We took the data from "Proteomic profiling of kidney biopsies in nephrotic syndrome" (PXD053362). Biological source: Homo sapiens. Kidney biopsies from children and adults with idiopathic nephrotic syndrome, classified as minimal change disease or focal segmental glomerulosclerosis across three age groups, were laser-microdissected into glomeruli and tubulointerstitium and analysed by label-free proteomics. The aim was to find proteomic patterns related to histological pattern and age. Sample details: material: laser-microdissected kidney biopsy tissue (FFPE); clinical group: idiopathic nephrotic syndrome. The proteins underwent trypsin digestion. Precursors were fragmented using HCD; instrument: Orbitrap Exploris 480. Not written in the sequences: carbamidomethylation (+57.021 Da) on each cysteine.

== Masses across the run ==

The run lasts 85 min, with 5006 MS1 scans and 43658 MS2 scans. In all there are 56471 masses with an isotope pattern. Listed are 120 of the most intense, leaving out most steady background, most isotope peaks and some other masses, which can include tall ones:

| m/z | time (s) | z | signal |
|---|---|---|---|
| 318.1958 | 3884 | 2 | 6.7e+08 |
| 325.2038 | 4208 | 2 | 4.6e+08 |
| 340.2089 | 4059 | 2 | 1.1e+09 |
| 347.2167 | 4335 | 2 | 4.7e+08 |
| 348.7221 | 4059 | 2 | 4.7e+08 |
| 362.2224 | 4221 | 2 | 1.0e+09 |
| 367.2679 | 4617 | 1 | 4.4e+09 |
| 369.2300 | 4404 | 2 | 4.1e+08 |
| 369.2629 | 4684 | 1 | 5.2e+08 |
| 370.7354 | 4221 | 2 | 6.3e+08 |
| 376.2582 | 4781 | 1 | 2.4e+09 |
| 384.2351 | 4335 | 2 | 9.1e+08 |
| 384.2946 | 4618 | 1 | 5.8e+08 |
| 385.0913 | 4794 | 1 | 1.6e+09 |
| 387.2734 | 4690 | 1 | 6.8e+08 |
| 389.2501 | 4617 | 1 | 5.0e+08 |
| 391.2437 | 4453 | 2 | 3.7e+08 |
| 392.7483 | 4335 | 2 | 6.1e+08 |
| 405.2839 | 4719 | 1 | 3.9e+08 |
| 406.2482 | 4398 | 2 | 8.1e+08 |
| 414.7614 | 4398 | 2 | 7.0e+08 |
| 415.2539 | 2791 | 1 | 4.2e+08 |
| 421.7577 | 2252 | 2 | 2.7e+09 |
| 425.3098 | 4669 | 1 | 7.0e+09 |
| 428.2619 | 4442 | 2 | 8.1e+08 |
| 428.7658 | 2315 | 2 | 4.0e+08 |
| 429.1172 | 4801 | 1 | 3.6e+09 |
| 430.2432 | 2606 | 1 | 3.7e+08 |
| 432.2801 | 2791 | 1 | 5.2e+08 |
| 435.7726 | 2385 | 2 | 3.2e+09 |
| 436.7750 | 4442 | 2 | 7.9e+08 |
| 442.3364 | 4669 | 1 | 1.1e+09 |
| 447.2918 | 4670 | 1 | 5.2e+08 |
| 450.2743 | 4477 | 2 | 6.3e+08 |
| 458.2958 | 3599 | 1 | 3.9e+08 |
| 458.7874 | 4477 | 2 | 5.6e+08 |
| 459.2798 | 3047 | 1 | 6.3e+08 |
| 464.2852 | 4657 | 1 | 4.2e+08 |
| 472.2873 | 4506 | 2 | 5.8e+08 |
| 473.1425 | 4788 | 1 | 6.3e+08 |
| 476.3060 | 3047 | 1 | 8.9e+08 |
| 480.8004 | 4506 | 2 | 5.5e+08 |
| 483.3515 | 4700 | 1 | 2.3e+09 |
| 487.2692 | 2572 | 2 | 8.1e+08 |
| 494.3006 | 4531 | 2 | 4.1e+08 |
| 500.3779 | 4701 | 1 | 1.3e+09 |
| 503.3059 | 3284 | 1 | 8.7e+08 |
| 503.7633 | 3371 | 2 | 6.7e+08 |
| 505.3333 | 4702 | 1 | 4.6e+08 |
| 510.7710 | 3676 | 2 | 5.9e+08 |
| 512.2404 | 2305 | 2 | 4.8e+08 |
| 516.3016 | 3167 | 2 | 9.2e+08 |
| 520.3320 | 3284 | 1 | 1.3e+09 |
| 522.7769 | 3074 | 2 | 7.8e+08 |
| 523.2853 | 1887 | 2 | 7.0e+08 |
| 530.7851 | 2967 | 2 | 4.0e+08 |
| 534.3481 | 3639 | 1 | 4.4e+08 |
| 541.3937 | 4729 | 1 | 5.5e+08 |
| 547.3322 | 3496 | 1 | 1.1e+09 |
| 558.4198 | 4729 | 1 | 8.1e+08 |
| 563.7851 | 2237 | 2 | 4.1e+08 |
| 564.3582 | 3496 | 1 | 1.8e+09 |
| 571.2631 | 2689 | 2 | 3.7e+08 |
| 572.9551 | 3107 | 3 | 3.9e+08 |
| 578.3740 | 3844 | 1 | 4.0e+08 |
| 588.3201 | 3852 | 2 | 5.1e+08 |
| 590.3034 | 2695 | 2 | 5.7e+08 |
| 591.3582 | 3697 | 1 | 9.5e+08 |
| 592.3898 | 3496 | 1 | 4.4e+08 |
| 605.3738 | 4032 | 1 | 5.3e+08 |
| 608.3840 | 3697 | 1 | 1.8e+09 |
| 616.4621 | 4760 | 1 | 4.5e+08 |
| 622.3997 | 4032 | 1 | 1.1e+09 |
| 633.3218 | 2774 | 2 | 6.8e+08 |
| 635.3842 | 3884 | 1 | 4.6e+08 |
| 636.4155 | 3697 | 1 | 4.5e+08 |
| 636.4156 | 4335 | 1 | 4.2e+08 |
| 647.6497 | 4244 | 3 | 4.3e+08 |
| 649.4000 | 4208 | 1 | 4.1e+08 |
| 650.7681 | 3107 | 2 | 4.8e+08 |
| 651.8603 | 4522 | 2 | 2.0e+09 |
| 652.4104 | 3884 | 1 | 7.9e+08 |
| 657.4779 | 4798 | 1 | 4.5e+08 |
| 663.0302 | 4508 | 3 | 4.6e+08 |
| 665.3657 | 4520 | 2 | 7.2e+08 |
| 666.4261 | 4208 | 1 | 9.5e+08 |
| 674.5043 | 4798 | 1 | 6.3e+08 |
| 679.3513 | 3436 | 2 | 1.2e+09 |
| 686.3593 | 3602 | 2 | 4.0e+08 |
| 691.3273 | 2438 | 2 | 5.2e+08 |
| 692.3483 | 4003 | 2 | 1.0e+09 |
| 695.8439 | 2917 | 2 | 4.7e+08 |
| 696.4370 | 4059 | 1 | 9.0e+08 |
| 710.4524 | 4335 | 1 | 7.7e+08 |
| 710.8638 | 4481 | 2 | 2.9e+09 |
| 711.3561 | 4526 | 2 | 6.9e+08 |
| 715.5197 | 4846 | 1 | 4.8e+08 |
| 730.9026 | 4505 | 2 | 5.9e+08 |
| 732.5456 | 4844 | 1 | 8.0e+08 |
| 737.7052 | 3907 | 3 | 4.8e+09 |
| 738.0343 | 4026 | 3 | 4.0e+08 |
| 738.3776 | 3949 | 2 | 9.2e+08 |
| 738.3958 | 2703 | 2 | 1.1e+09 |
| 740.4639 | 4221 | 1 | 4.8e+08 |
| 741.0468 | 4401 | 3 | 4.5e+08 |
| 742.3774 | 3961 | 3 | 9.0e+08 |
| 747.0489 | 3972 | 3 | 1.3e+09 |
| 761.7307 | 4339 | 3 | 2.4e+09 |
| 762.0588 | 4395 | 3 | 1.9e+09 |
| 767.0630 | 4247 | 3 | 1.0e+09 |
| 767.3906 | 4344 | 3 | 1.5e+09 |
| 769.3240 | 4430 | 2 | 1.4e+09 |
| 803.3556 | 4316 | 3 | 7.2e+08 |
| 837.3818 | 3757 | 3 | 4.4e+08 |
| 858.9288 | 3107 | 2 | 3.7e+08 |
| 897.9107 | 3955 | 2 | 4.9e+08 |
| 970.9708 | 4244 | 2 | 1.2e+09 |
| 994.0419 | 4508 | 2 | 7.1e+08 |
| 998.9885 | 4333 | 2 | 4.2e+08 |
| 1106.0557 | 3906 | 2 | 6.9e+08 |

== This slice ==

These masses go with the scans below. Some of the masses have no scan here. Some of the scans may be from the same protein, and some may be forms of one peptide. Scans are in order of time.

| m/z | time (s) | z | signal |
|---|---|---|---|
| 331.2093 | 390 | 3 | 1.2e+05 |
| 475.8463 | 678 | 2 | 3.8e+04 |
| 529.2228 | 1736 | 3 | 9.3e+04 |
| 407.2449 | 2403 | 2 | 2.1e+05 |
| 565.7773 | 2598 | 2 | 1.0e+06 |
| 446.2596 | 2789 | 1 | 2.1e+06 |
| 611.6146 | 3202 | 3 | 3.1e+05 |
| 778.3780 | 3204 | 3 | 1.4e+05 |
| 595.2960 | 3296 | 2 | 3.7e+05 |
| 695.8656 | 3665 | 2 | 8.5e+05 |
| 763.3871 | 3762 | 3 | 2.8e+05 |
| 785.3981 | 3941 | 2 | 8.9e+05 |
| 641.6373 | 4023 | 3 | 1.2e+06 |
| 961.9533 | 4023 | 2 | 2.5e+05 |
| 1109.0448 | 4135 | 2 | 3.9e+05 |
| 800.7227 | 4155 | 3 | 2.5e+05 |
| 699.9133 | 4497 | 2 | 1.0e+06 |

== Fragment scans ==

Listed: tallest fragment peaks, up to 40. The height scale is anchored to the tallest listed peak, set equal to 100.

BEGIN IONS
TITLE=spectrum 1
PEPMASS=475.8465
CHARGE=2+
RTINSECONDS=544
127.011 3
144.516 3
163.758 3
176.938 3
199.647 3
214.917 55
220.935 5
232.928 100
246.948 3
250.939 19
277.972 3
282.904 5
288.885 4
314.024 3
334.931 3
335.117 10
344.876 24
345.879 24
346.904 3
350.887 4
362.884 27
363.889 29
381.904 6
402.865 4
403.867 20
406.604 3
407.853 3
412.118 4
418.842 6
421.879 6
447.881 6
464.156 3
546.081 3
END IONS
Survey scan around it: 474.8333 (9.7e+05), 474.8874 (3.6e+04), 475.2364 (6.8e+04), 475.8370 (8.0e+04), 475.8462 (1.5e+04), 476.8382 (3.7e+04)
Candidate: unknown

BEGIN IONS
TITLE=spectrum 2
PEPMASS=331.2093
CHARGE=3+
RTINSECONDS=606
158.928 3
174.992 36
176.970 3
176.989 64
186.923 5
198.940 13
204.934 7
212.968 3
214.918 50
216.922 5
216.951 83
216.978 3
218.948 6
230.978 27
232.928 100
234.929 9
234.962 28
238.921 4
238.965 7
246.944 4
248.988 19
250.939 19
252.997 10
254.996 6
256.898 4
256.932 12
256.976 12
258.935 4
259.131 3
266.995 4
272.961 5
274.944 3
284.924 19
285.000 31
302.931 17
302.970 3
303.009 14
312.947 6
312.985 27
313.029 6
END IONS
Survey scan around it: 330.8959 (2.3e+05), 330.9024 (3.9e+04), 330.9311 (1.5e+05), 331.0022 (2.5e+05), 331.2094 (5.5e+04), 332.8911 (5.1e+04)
Candidate: not identified

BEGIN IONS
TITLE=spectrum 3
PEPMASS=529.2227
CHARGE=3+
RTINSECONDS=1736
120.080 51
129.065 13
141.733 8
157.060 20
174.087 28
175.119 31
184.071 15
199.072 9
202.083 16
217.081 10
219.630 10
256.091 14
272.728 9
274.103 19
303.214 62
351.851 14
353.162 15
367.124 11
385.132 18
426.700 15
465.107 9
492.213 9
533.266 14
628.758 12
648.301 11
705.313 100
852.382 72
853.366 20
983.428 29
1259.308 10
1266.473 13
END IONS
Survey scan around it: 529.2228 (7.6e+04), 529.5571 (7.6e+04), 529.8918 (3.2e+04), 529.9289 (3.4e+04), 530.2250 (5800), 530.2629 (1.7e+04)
Candidate: NSQGSEMFGDDDKR
Probability correct: 99%
Fragment annotation: 120.080 [F immonium], 174.087 [a2], 175.119 [y1], 184.071 [b2-H2O], 199.072 [int. SE-H2O], 202.083 [b2], 217.081 [int. SE], 256.091 [int. GSE-H2O], 274.103 [int. GSE], 303.214 [y2], 353.162 [y6^2], 426.700 [y7^2], 492.213 [y8^2], 533.266 [y4], 628.758 [y11^2], 648.301 [y5], 705.313 [y6], 852.382 [y7], 983.428 [y8]

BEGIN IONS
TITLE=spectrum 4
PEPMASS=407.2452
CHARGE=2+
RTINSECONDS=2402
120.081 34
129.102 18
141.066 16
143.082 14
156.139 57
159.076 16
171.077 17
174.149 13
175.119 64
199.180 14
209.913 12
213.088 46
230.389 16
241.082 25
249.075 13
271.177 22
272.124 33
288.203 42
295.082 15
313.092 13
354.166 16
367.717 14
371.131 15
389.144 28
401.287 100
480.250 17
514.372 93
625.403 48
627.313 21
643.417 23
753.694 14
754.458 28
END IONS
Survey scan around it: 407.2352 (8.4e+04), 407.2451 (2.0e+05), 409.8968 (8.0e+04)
Candidate: PDSLLIR
Probability correct: 98%
Fragment annotation: 175.119 [y1], 213.088 [b2], 271.177 [y2-NH3], 272.124 [a3], 288.203 [y2], 401.287 [y3], 514.372 [y4]

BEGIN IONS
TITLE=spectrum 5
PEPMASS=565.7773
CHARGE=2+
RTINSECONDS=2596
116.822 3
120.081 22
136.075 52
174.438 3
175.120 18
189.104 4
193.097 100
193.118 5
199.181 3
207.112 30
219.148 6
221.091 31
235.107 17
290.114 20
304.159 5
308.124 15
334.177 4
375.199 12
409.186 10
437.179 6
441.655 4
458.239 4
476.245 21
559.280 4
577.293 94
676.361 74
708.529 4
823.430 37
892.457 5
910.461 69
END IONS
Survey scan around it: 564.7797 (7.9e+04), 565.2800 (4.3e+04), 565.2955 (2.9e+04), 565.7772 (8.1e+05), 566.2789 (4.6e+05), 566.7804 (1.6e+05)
Candidate: GYSFVTTAER
Probability correct: 99%
Fragment annotation: 120.081 [F immonium], 136.075 [Y immonium], 175.120 [y1], 193.097 [a2], 207.112 [int. SF-CO], 221.091 [b2], 235.107 [int. SF], 290.114 [b3-H2O], 304.159 [y2], 308.124 [b3], 334.177 [int. SFV], 375.199 [y3], 437.179 [b4-H2O], 458.239 [y4-H2O], 476.245 [y4], 559.280 [y5-H2O], 577.293 [y5], 676.361 [y6], 823.430 [y7], 892.457 [y8-H2O], 910.461 [y8]

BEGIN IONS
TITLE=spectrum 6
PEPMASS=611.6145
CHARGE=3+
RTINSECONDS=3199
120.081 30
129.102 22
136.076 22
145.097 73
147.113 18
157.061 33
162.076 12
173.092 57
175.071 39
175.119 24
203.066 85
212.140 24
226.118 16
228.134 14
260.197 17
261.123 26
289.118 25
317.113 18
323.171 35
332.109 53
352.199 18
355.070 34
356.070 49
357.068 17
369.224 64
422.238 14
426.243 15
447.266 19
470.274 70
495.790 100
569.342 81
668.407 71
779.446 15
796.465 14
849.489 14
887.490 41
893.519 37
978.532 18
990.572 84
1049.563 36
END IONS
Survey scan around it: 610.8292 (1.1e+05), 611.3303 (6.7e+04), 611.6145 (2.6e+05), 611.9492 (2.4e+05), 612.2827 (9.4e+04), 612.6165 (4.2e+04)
Candidate: SDEFGCM[+15.9949]PPQVVTPPR
Probability correct: 99%
Fragment annotation: 120.081 [F immonium], 175.071 [a2], 175.119 [y1], 203.066 [b2], 226.118 [int. PQ], 228.134 [int. QV], 323.171 [int. PPQ], 332.109 [b3], 352.199 [y3-NH3], 369.224 [y3], 422.238 [int. PPQV], 447.266 [y8^2], 470.274 [y4], 495.790 [y9^2], 569.342 [y5], 668.407 [y6], 779.446 [y7-NH3], 796.465 [y7], 893.519 [y8], 990.572 [y9]

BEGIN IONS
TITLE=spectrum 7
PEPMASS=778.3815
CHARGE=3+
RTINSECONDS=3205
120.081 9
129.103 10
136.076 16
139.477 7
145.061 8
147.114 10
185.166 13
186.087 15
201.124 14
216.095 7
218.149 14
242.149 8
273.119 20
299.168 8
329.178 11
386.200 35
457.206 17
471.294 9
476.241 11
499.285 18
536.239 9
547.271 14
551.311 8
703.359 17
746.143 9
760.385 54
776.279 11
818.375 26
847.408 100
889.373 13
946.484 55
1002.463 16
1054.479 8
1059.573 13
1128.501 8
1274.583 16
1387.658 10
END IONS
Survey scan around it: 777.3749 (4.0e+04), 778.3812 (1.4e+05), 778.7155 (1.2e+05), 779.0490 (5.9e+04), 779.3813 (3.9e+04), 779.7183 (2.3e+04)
Candidate: ISGQIGM[+15.9949]DPSSGQLVSGGVAEEAK
Probability correct: 95%
Fragment annotation: 129.103 [y1-H2O], 145.061 [int. SG], 147.114 [y1], 186.087 [int. GQ], 201.124 [b2], 218.149 [y2], 242.149 [int. QI], 273.119 [int. SGQ], 329.178 [y3-H2O], 386.200 [b4], 457.206 [int. PSSGQ], 471.294 [a5], 476.241 [y4], 499.285 [b5], 547.271 [y5], 703.359 [y7], 760.385 [y8], 818.375 [b8], 847.408 [y9], 946.484 [y10], 1002.463 [b10], 1059.573 [y11], 1128.501 [b12-H2O], 1274.583 [b13], 1387.658 [b14]

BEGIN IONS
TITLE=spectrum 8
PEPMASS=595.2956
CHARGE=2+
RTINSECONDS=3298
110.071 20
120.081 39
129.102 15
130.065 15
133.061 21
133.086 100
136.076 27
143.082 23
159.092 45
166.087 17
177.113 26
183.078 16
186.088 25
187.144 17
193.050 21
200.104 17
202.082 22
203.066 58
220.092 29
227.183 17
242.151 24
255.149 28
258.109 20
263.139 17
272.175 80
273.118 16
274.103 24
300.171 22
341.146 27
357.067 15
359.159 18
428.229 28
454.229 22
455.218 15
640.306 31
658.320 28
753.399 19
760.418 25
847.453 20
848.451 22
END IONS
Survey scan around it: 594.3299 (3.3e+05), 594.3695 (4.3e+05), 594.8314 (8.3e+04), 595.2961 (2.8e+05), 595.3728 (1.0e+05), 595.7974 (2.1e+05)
Candidate: WIQETIQANS
Probability correct: 90%
Fragment annotation: 159.092 [W immonium], 202.082 [y2-H2O], 203.066 [y2-NH3], 220.092 [y2], 272.175 [a2], 273.118 [y3-H2O], 274.103 [y3-NH3], 300.171 [b2], 341.146 [int. QET-H2O], 359.159 [int. QET], 428.229 [b3], 640.306 [b5-H2O], 658.320 [b5], 753.399 [b6-H2O]

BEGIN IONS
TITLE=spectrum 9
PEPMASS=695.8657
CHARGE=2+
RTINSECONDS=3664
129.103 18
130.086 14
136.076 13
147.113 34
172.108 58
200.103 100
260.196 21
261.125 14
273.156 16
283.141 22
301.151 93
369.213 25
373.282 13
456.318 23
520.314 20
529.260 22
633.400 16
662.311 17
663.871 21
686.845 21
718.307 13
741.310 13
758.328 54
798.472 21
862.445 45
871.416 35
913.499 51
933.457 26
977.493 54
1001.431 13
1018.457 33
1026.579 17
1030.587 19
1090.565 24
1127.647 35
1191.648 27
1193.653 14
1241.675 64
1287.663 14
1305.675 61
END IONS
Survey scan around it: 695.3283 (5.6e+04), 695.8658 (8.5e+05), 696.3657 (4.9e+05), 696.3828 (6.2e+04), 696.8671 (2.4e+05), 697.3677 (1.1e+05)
Candidate: QATLTCDDILIK
Probability correct: 50%
Alternatives: QALTTCDDILIK [25%]
Two adjacent residues could be the other way round.
Fragment annotation for the leading candidate: 129.103 [y1-H2O], 130.086 [y1-NH3], 147.113 [y1], 172.108 [a2], 200.103 [b2], 260.196 [y2], 273.156 [a3], 283.141 [b3-H2O], 301.151 [b3], 373.282 [y3], 977.493 [y8], 1001.431 [b9-NH3], 1018.457 [b9], 1090.565 [y9], 1191.648 [y10]

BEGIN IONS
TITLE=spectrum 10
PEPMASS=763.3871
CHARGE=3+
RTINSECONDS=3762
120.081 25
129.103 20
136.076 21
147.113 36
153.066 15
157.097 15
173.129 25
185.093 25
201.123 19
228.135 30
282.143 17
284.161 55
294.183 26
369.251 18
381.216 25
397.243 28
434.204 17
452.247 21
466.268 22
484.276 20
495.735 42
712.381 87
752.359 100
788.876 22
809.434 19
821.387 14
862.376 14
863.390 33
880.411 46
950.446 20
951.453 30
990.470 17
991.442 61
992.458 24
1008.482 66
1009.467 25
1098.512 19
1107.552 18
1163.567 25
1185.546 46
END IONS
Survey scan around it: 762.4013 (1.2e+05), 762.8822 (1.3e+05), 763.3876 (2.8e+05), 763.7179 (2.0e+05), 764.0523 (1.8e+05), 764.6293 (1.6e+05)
Candidate: SPVISIDPPSSTVQQGQDASFK
Probability correct: 99%
Fragment annotation: 120.081 [F immonium], 129.103 [y1-H2O], 147.113 [y1], 157.097 [a2], 173.129 [int. IS-CO], 185.093 [b2], 201.123 [int. IS], 228.135 [int. VQ], 282.143 [int. PPS], 284.161 [b3], 294.183 [y2], 369.251 [a4], 381.216 [y3], 397.243 [b4], 452.247 [y4], 466.268 [b5-H2O], 484.276 [b5], 495.735 [y9-H2O^2], 712.381 [b7], 752.359 [y7], 788.876 [y15^2], 809.434 [b8], 863.390 [y8-NH3], 880.411 [y8], 990.470 [y9-H2O], 991.442 [y9-NH3], 1008.482 [y9], 1107.552 [y10]

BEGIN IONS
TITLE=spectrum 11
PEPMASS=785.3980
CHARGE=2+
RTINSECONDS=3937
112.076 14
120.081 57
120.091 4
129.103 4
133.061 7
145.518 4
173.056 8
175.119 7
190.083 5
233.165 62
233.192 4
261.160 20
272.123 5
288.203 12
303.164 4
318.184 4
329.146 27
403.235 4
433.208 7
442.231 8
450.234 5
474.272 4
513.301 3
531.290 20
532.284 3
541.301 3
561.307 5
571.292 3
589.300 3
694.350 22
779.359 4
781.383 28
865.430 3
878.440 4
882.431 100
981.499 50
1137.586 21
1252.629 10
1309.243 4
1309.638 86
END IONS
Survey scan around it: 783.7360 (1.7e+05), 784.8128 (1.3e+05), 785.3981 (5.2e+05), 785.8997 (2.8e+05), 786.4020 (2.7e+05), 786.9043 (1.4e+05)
Candidate: FLGDK[+27.9949]VTSYGGELR
Probability correct: 90%
Fragment annotation: 120.081 [F immonium], 173.056 [int. GD], 175.119 [y1], 233.165 [a2], 261.160 [b2], 272.123 [int. DK[+27.9949]], 288.203 [y2], 318.184 [b3], 329.146 [int. GDK[+27.9949]], 433.208 [b4], 442.231 [int. LGDK[+27.9949]], 474.272 [y4], 531.290 [y5], 561.307 [a5], 571.292 [b5-H2O], 589.300 [b5], 694.350 [y6], 781.383 [y7], 882.431 [y8], 981.499 [y9], 1137.586 [y10], 1252.629 [y11], 1309.638 [y12]

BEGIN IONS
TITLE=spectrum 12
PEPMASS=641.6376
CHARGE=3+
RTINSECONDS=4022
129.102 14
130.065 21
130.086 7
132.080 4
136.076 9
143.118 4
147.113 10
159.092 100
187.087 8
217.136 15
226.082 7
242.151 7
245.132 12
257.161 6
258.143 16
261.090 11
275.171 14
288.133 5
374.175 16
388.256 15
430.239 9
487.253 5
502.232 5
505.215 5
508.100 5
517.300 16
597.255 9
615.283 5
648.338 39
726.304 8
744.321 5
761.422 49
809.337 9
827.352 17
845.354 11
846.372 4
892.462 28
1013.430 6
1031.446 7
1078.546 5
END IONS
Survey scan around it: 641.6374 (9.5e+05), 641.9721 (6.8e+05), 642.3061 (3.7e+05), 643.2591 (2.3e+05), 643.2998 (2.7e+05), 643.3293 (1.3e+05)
Candidate: ENDKQETWMLMELQK
Probability correct: 99%
Fragment annotation: 129.102 [y1-H2O], 130.086 [y1-NH3], 147.113 [y1], 159.092 [W immonium], 217.136 [int. ML-CO], 226.082 [b2-H2O], 242.151 [int. LQ], 245.132 [int. ML], 257.161 [y2-H2O], 258.143 [y2-NH3], 261.090 [int. ME], 275.171 [y2], 288.133 [int. TW], 374.175 [int. LME], 388.256 [y3], 487.253 [int. KQET], 502.232 [int. MELQ], 505.215 [int. MLME], 517.300 [y4], 597.255 [b5-H2O], 615.283 [b5], 648.338 [y5], 726.304 [b6-H2O], 744.321 [b6], 761.422 [y6], 827.352 [b7-H2O], 845.354 [b7], 892.462 [y7], 1013.430 [b8-H2O], 1031.446 [b8], 1078.546 [y8]

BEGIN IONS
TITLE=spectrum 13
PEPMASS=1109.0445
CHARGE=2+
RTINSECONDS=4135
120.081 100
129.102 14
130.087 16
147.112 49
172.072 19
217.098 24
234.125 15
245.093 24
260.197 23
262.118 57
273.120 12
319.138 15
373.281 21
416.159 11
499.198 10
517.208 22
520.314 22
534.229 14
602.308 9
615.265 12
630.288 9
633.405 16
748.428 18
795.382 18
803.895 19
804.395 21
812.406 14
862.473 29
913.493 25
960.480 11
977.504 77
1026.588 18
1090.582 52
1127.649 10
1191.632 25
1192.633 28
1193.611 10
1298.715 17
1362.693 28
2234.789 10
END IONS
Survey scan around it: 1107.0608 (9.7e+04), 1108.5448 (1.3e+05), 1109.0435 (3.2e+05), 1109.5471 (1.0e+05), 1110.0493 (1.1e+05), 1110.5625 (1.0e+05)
Candidate: SIPHPGYSHPGHSN[+0.9840]DLM[+15.9949]LIK
Probability correct: 45%
Alternatives: SIPHPGYSHPGHSNDLM[+15.9949]LIK picked at isotope +1 [40%]
The extra dalton could be deamidation or an isotope peak.
Fragment annotation for the leading candidate: 129.102 [y1-H2O], 130.087 [y1-NH3], 147.112 [y1], 260.197 [y2], 373.281 [y3], 520.314 [y4], 633.405 [y5], 748.428 [y6]

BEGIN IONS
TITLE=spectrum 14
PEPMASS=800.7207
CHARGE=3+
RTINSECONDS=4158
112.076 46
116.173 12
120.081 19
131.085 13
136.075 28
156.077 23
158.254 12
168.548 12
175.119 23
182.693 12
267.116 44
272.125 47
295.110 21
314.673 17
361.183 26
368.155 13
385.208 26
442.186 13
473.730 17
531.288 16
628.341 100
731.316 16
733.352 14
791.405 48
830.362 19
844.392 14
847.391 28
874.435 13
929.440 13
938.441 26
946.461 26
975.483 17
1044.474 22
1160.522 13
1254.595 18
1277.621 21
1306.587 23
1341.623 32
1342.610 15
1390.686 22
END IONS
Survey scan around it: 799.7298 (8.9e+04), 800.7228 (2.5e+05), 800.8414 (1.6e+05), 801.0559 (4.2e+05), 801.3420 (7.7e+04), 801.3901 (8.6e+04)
Candidate: K[+27.9949]DLYANNVLSGGTTM[+15.9949]YPGIADR
Probability correct: 85%
Alternatives: [+27.9949]-KDLYANNVLSGGTTM[+15.9949]YPGIADR [5%]
These differ only in where the modification sits.
Fragment annotation for the leading candidate: 136.075 [Y immonium], 175.119 [y1], 272.125 [b2], 314.673 [y6^2], 361.183 [y3], 385.208 [b3], 473.730 [b8^2], 531.288 [y5], 628.341 [y6], 733.352 [b6], 791.405 [y7], 830.362 [b7-NH3], 847.391 [b7], 929.440 [b8-NH3], 938.441 [y8], 946.461 [b8], 975.483 [y9-CH4SO], 1390.686 [y14-CH4SO]

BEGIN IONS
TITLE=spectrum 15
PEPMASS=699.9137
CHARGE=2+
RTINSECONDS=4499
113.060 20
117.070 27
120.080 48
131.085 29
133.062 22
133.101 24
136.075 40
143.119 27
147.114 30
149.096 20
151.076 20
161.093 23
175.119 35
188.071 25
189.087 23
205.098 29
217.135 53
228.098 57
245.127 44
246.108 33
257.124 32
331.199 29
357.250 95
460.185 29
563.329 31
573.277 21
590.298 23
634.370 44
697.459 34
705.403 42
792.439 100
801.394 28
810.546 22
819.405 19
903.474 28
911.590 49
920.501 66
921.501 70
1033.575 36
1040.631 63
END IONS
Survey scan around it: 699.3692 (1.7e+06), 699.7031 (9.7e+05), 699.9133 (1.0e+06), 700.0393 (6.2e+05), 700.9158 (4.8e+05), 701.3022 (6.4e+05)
Candidate: TSGLETLLNIPIK
Probability correct: 99%
Fragment annotation: 147.114 [y1], 161.093 [a2], 189.087 [b2], 228.098 [b3-H2O], 246.108 [b3], 357.250 [y3], 697.459 [y6], 810.546 [y7], 911.590 [y8], 1040.631 [y9]

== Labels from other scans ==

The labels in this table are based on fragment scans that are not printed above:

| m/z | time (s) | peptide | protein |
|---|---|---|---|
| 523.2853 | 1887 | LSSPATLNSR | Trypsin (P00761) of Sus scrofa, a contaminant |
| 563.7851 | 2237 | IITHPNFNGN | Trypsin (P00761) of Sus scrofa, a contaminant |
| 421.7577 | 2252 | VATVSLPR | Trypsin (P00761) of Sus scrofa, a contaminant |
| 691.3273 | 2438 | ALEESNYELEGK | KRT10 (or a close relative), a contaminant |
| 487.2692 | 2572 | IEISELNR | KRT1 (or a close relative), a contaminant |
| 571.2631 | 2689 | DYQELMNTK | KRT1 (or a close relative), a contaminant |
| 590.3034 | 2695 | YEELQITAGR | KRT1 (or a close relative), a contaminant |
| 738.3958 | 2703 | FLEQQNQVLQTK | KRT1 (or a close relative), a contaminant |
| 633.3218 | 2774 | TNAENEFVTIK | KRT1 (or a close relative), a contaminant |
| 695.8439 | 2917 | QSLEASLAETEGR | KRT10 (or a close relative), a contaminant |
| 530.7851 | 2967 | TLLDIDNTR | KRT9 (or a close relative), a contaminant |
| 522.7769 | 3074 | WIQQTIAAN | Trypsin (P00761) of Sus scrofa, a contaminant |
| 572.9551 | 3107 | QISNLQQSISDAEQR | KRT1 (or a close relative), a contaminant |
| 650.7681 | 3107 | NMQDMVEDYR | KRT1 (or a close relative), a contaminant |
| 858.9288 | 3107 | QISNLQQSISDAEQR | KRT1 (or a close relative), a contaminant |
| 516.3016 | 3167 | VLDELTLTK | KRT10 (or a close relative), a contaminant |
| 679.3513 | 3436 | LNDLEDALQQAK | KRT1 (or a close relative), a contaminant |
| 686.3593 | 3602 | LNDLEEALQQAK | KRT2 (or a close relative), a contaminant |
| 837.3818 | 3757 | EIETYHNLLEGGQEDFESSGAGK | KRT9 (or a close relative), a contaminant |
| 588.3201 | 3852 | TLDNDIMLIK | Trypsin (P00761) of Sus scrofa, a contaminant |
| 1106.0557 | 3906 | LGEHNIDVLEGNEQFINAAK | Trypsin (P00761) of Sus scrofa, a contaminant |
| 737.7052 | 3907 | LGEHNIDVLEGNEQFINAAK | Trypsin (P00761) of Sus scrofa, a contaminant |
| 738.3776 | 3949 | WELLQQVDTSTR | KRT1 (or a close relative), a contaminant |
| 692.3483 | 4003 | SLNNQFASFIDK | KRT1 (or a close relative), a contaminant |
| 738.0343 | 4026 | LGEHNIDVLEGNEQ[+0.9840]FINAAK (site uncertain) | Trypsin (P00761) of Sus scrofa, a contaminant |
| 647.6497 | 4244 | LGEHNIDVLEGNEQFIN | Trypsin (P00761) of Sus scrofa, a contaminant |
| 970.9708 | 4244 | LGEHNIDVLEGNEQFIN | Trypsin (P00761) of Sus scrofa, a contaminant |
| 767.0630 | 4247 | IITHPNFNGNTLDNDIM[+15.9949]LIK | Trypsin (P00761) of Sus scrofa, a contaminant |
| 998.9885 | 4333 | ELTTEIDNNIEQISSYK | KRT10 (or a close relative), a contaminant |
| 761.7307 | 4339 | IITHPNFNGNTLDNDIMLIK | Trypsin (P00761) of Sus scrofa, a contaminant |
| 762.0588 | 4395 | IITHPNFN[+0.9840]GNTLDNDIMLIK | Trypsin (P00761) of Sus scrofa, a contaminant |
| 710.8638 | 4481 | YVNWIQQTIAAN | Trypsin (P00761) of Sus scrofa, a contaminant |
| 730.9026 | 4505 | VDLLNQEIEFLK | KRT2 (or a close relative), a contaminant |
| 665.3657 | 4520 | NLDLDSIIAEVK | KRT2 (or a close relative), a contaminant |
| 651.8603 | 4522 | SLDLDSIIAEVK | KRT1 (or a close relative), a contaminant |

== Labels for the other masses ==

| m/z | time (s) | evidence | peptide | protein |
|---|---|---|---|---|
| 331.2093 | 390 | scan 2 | no label | - |
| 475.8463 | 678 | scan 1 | no label | - |
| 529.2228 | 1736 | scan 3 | NSQGSEMFGDDDKR | DSP |
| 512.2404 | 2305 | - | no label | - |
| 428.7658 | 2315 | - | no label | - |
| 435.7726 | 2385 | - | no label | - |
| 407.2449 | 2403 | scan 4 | PDSLLIR | AK2 |
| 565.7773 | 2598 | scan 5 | GYSFVTTAER | ACTC1 (or a close relative) |
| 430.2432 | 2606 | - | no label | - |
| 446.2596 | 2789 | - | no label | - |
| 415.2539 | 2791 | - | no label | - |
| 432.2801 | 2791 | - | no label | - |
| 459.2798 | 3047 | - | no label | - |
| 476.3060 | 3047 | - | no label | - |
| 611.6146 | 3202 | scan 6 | SDEFGCM[+15.9949]PPQVVTPPR | HSPG2 |
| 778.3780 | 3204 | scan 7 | ISGQIGM[+15.9949]DPSSGQLVSGGVAEEAK | RIDA |
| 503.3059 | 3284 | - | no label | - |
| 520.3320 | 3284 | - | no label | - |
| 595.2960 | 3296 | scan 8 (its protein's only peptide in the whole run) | WIQETIQANS | KLK5 (rests on one peptide) |
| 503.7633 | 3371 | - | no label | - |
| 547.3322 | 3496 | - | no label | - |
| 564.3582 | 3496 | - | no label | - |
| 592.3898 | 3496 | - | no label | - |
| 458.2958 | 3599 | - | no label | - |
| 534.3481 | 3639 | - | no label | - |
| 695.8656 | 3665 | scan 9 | QATLTCDDILIK (only a guess) | - |
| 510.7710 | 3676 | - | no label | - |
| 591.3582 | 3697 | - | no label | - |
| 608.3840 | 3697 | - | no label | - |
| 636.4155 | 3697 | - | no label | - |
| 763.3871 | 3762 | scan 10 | SPVISIDPPSSTVQQGQDASFK | HSPG2 |
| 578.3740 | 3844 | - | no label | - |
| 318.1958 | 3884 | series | likely a PEG-type polymer or detergent, one of a series 44.026 Da apart in neutral mass | - |
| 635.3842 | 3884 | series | likely a PEG-type polymer or detergent, one of a series 44.026 Da apart in neutral mass | - |
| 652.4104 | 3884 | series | likely a PEG-type polymer or detergent, one of a series 44.026 Da apart in neutral mass | - |
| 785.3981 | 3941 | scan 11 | FLGDK[+27.9949]VTSYGGELR | HSPG2 |
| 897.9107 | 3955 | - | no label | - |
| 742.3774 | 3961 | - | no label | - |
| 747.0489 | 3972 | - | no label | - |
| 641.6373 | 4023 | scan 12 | ENDKQETWMLMELQK | DSP |
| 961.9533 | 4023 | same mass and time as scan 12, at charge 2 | ENDKQETWMLMELQK | DSP |
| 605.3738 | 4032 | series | likely a PEG-type polymer or detergent, one of a series 44.026 Da apart in neutral mass | - |
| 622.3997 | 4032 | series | likely a PEG-type polymer or detergent, one of a series 44.026 Da apart in neutral mass | - |
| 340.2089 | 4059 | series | likely a PEG-type polymer or detergent, one of a series 44.026 Da apart in neutral mass | - |
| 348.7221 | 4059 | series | likely a PEG-type polymer or detergent, one of a series 44.026 Da apart in neutral mass | - |
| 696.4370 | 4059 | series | likely a PEG-type polymer or detergent, one of a series 44.026 Da apart in neutral mass | - |
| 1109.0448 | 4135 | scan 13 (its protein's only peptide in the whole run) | SIPHPGYSHPGHSN[+0.9840]DLM[+15.9949]LIK (uncertain) | KLK5 (rests on one peptide) |
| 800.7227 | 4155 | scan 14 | K[+27.9949]DLYANNVLSGGTTM[+15.9949]YPGIADR (site uncertain) | ACTC1 (or a close relative) |
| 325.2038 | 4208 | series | likely a PEG-type polymer or detergent, one of a series 44.026 Da apart in neutral mass | - |
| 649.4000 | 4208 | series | likely a PEG-type polymer or detergent, one of a series 44.026 Da apart in neutral mass | - |
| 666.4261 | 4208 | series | likely a PEG-type polymer or detergent, one of a series 44.026 Da apart in neutral mass | - |
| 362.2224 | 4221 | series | likely a PEG-type polymer or detergent, one of a series 44.026 Da apart in neutral mass | - |
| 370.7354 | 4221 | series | likely a PEG-type polymer or detergent, one of a series 44.026 Da apart in neutral mass | - |
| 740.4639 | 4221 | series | likely a PEG-type polymer or detergent, one of a series 44.026 Da apart in neutral mass | - |
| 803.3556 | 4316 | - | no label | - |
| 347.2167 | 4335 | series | likely a PEG-type polymer or detergent, one of a series 44.026 Da apart in neutral mass | - |
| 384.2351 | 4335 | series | likely a PEG-type polymer or detergent, one of a series 44.026 Da apart in neutral mass | - |
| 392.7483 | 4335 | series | likely a PEG-type polymer or detergent, one of a series 44.026 Da apart in neutral mass | - |
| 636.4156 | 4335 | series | likely a PEG-type polymer or detergent, one of a series 44.026 Da apart in neutral mass | - |
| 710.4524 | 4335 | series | likely a PEG-type polymer or detergent, one of a series 44.026 Da apart in neutral mass | - |
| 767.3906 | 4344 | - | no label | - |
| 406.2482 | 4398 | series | likely a PEG-type polymer or detergent, one of a series 44.026 Da apart in neutral mass | - |
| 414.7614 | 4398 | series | likely a PEG-type polymer or detergent, one of a series 44.026 Da apart in neutral mass | - |
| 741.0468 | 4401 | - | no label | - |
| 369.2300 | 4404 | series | likely a PEG-type polymer or detergent, one of a series 44.026 Da apart in neutral mass | - |
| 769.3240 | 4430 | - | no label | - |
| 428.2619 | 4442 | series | likely a PEG-type polymer or detergent, one of a series 44.026 Da apart in neutral mass | - |
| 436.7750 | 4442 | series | likely a PEG-type polymer or detergent, one of a series 44.026 Da apart in neutral mass | - |
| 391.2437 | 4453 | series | likely a PEG-type polymer or detergent, one of a series 44.026 Da apart in neutral mass | - |
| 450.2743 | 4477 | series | likely a PEG-type polymer or detergent, one of a series 44.026 Da apart in neutral mass | - |
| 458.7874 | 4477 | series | likely a PEG-type polymer or detergent, one of a series 44.026 Da apart in neutral mass | - |
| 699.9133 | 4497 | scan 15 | TSGLETLLNIPIK | DSP |
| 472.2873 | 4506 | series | likely a PEG-type polymer or detergent, one of a series 44.026 Da apart in neutral mass | - |
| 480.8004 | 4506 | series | likely a PEG-type polymer or detergent, one of a series 44.026 Da apart in neutral mass | - |
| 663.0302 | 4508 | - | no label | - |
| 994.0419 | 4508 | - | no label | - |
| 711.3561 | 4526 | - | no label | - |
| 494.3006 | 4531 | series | likely a PEG-type polymer or detergent, one of a series 44.026 Da apart in neutral mass | - |
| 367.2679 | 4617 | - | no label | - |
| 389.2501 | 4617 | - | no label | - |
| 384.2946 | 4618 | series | likely a PEG-type polymer or detergent, one of a series 44.026 Da apart in neutral mass | - |
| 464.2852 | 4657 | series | likely a PEG-type polymer or detergent, one of a series 44.026 Da apart in neutral mass | - |
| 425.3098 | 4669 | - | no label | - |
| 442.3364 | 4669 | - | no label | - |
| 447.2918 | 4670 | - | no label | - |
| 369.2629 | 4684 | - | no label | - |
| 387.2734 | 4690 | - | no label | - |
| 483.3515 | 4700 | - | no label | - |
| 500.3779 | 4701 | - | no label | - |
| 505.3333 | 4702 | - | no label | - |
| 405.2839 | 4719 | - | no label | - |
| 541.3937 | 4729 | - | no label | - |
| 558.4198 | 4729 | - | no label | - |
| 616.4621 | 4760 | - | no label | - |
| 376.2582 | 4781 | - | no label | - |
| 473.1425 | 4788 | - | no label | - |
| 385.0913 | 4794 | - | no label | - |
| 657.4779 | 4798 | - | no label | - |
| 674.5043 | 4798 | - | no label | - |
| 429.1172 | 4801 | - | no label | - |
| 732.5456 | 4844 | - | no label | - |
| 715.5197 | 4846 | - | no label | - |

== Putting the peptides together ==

- Scans 3, 12 and 15: 3 peptides of Desmoplakin (DSP, P15924). These scans cover residues 593-606, 660-674 and 969-981 of its 2871 residues.
- Scans 5 and 14: 2 peptides of Actin, alpha cardiac muscle 1 (ACTC1, P68032). These scans cover residues 199-208 and 293-314 of its 377 residues. Each could also come from a close relative.
- Scans 6, 10 and 11: 3 peptides of Basement membrane-specific heparan sulfate proteoglycan core protein (HSPG2, P98160). These scans cover residues 398-413, 997-1010 and 3021-3042 of its 4391 residues.
- Scans 8 and 13: 2 peptides of Kallikrein-5 (KLK5, Q9Y337). These scans cover residues 139-158 and 284-293 of its 293 residues.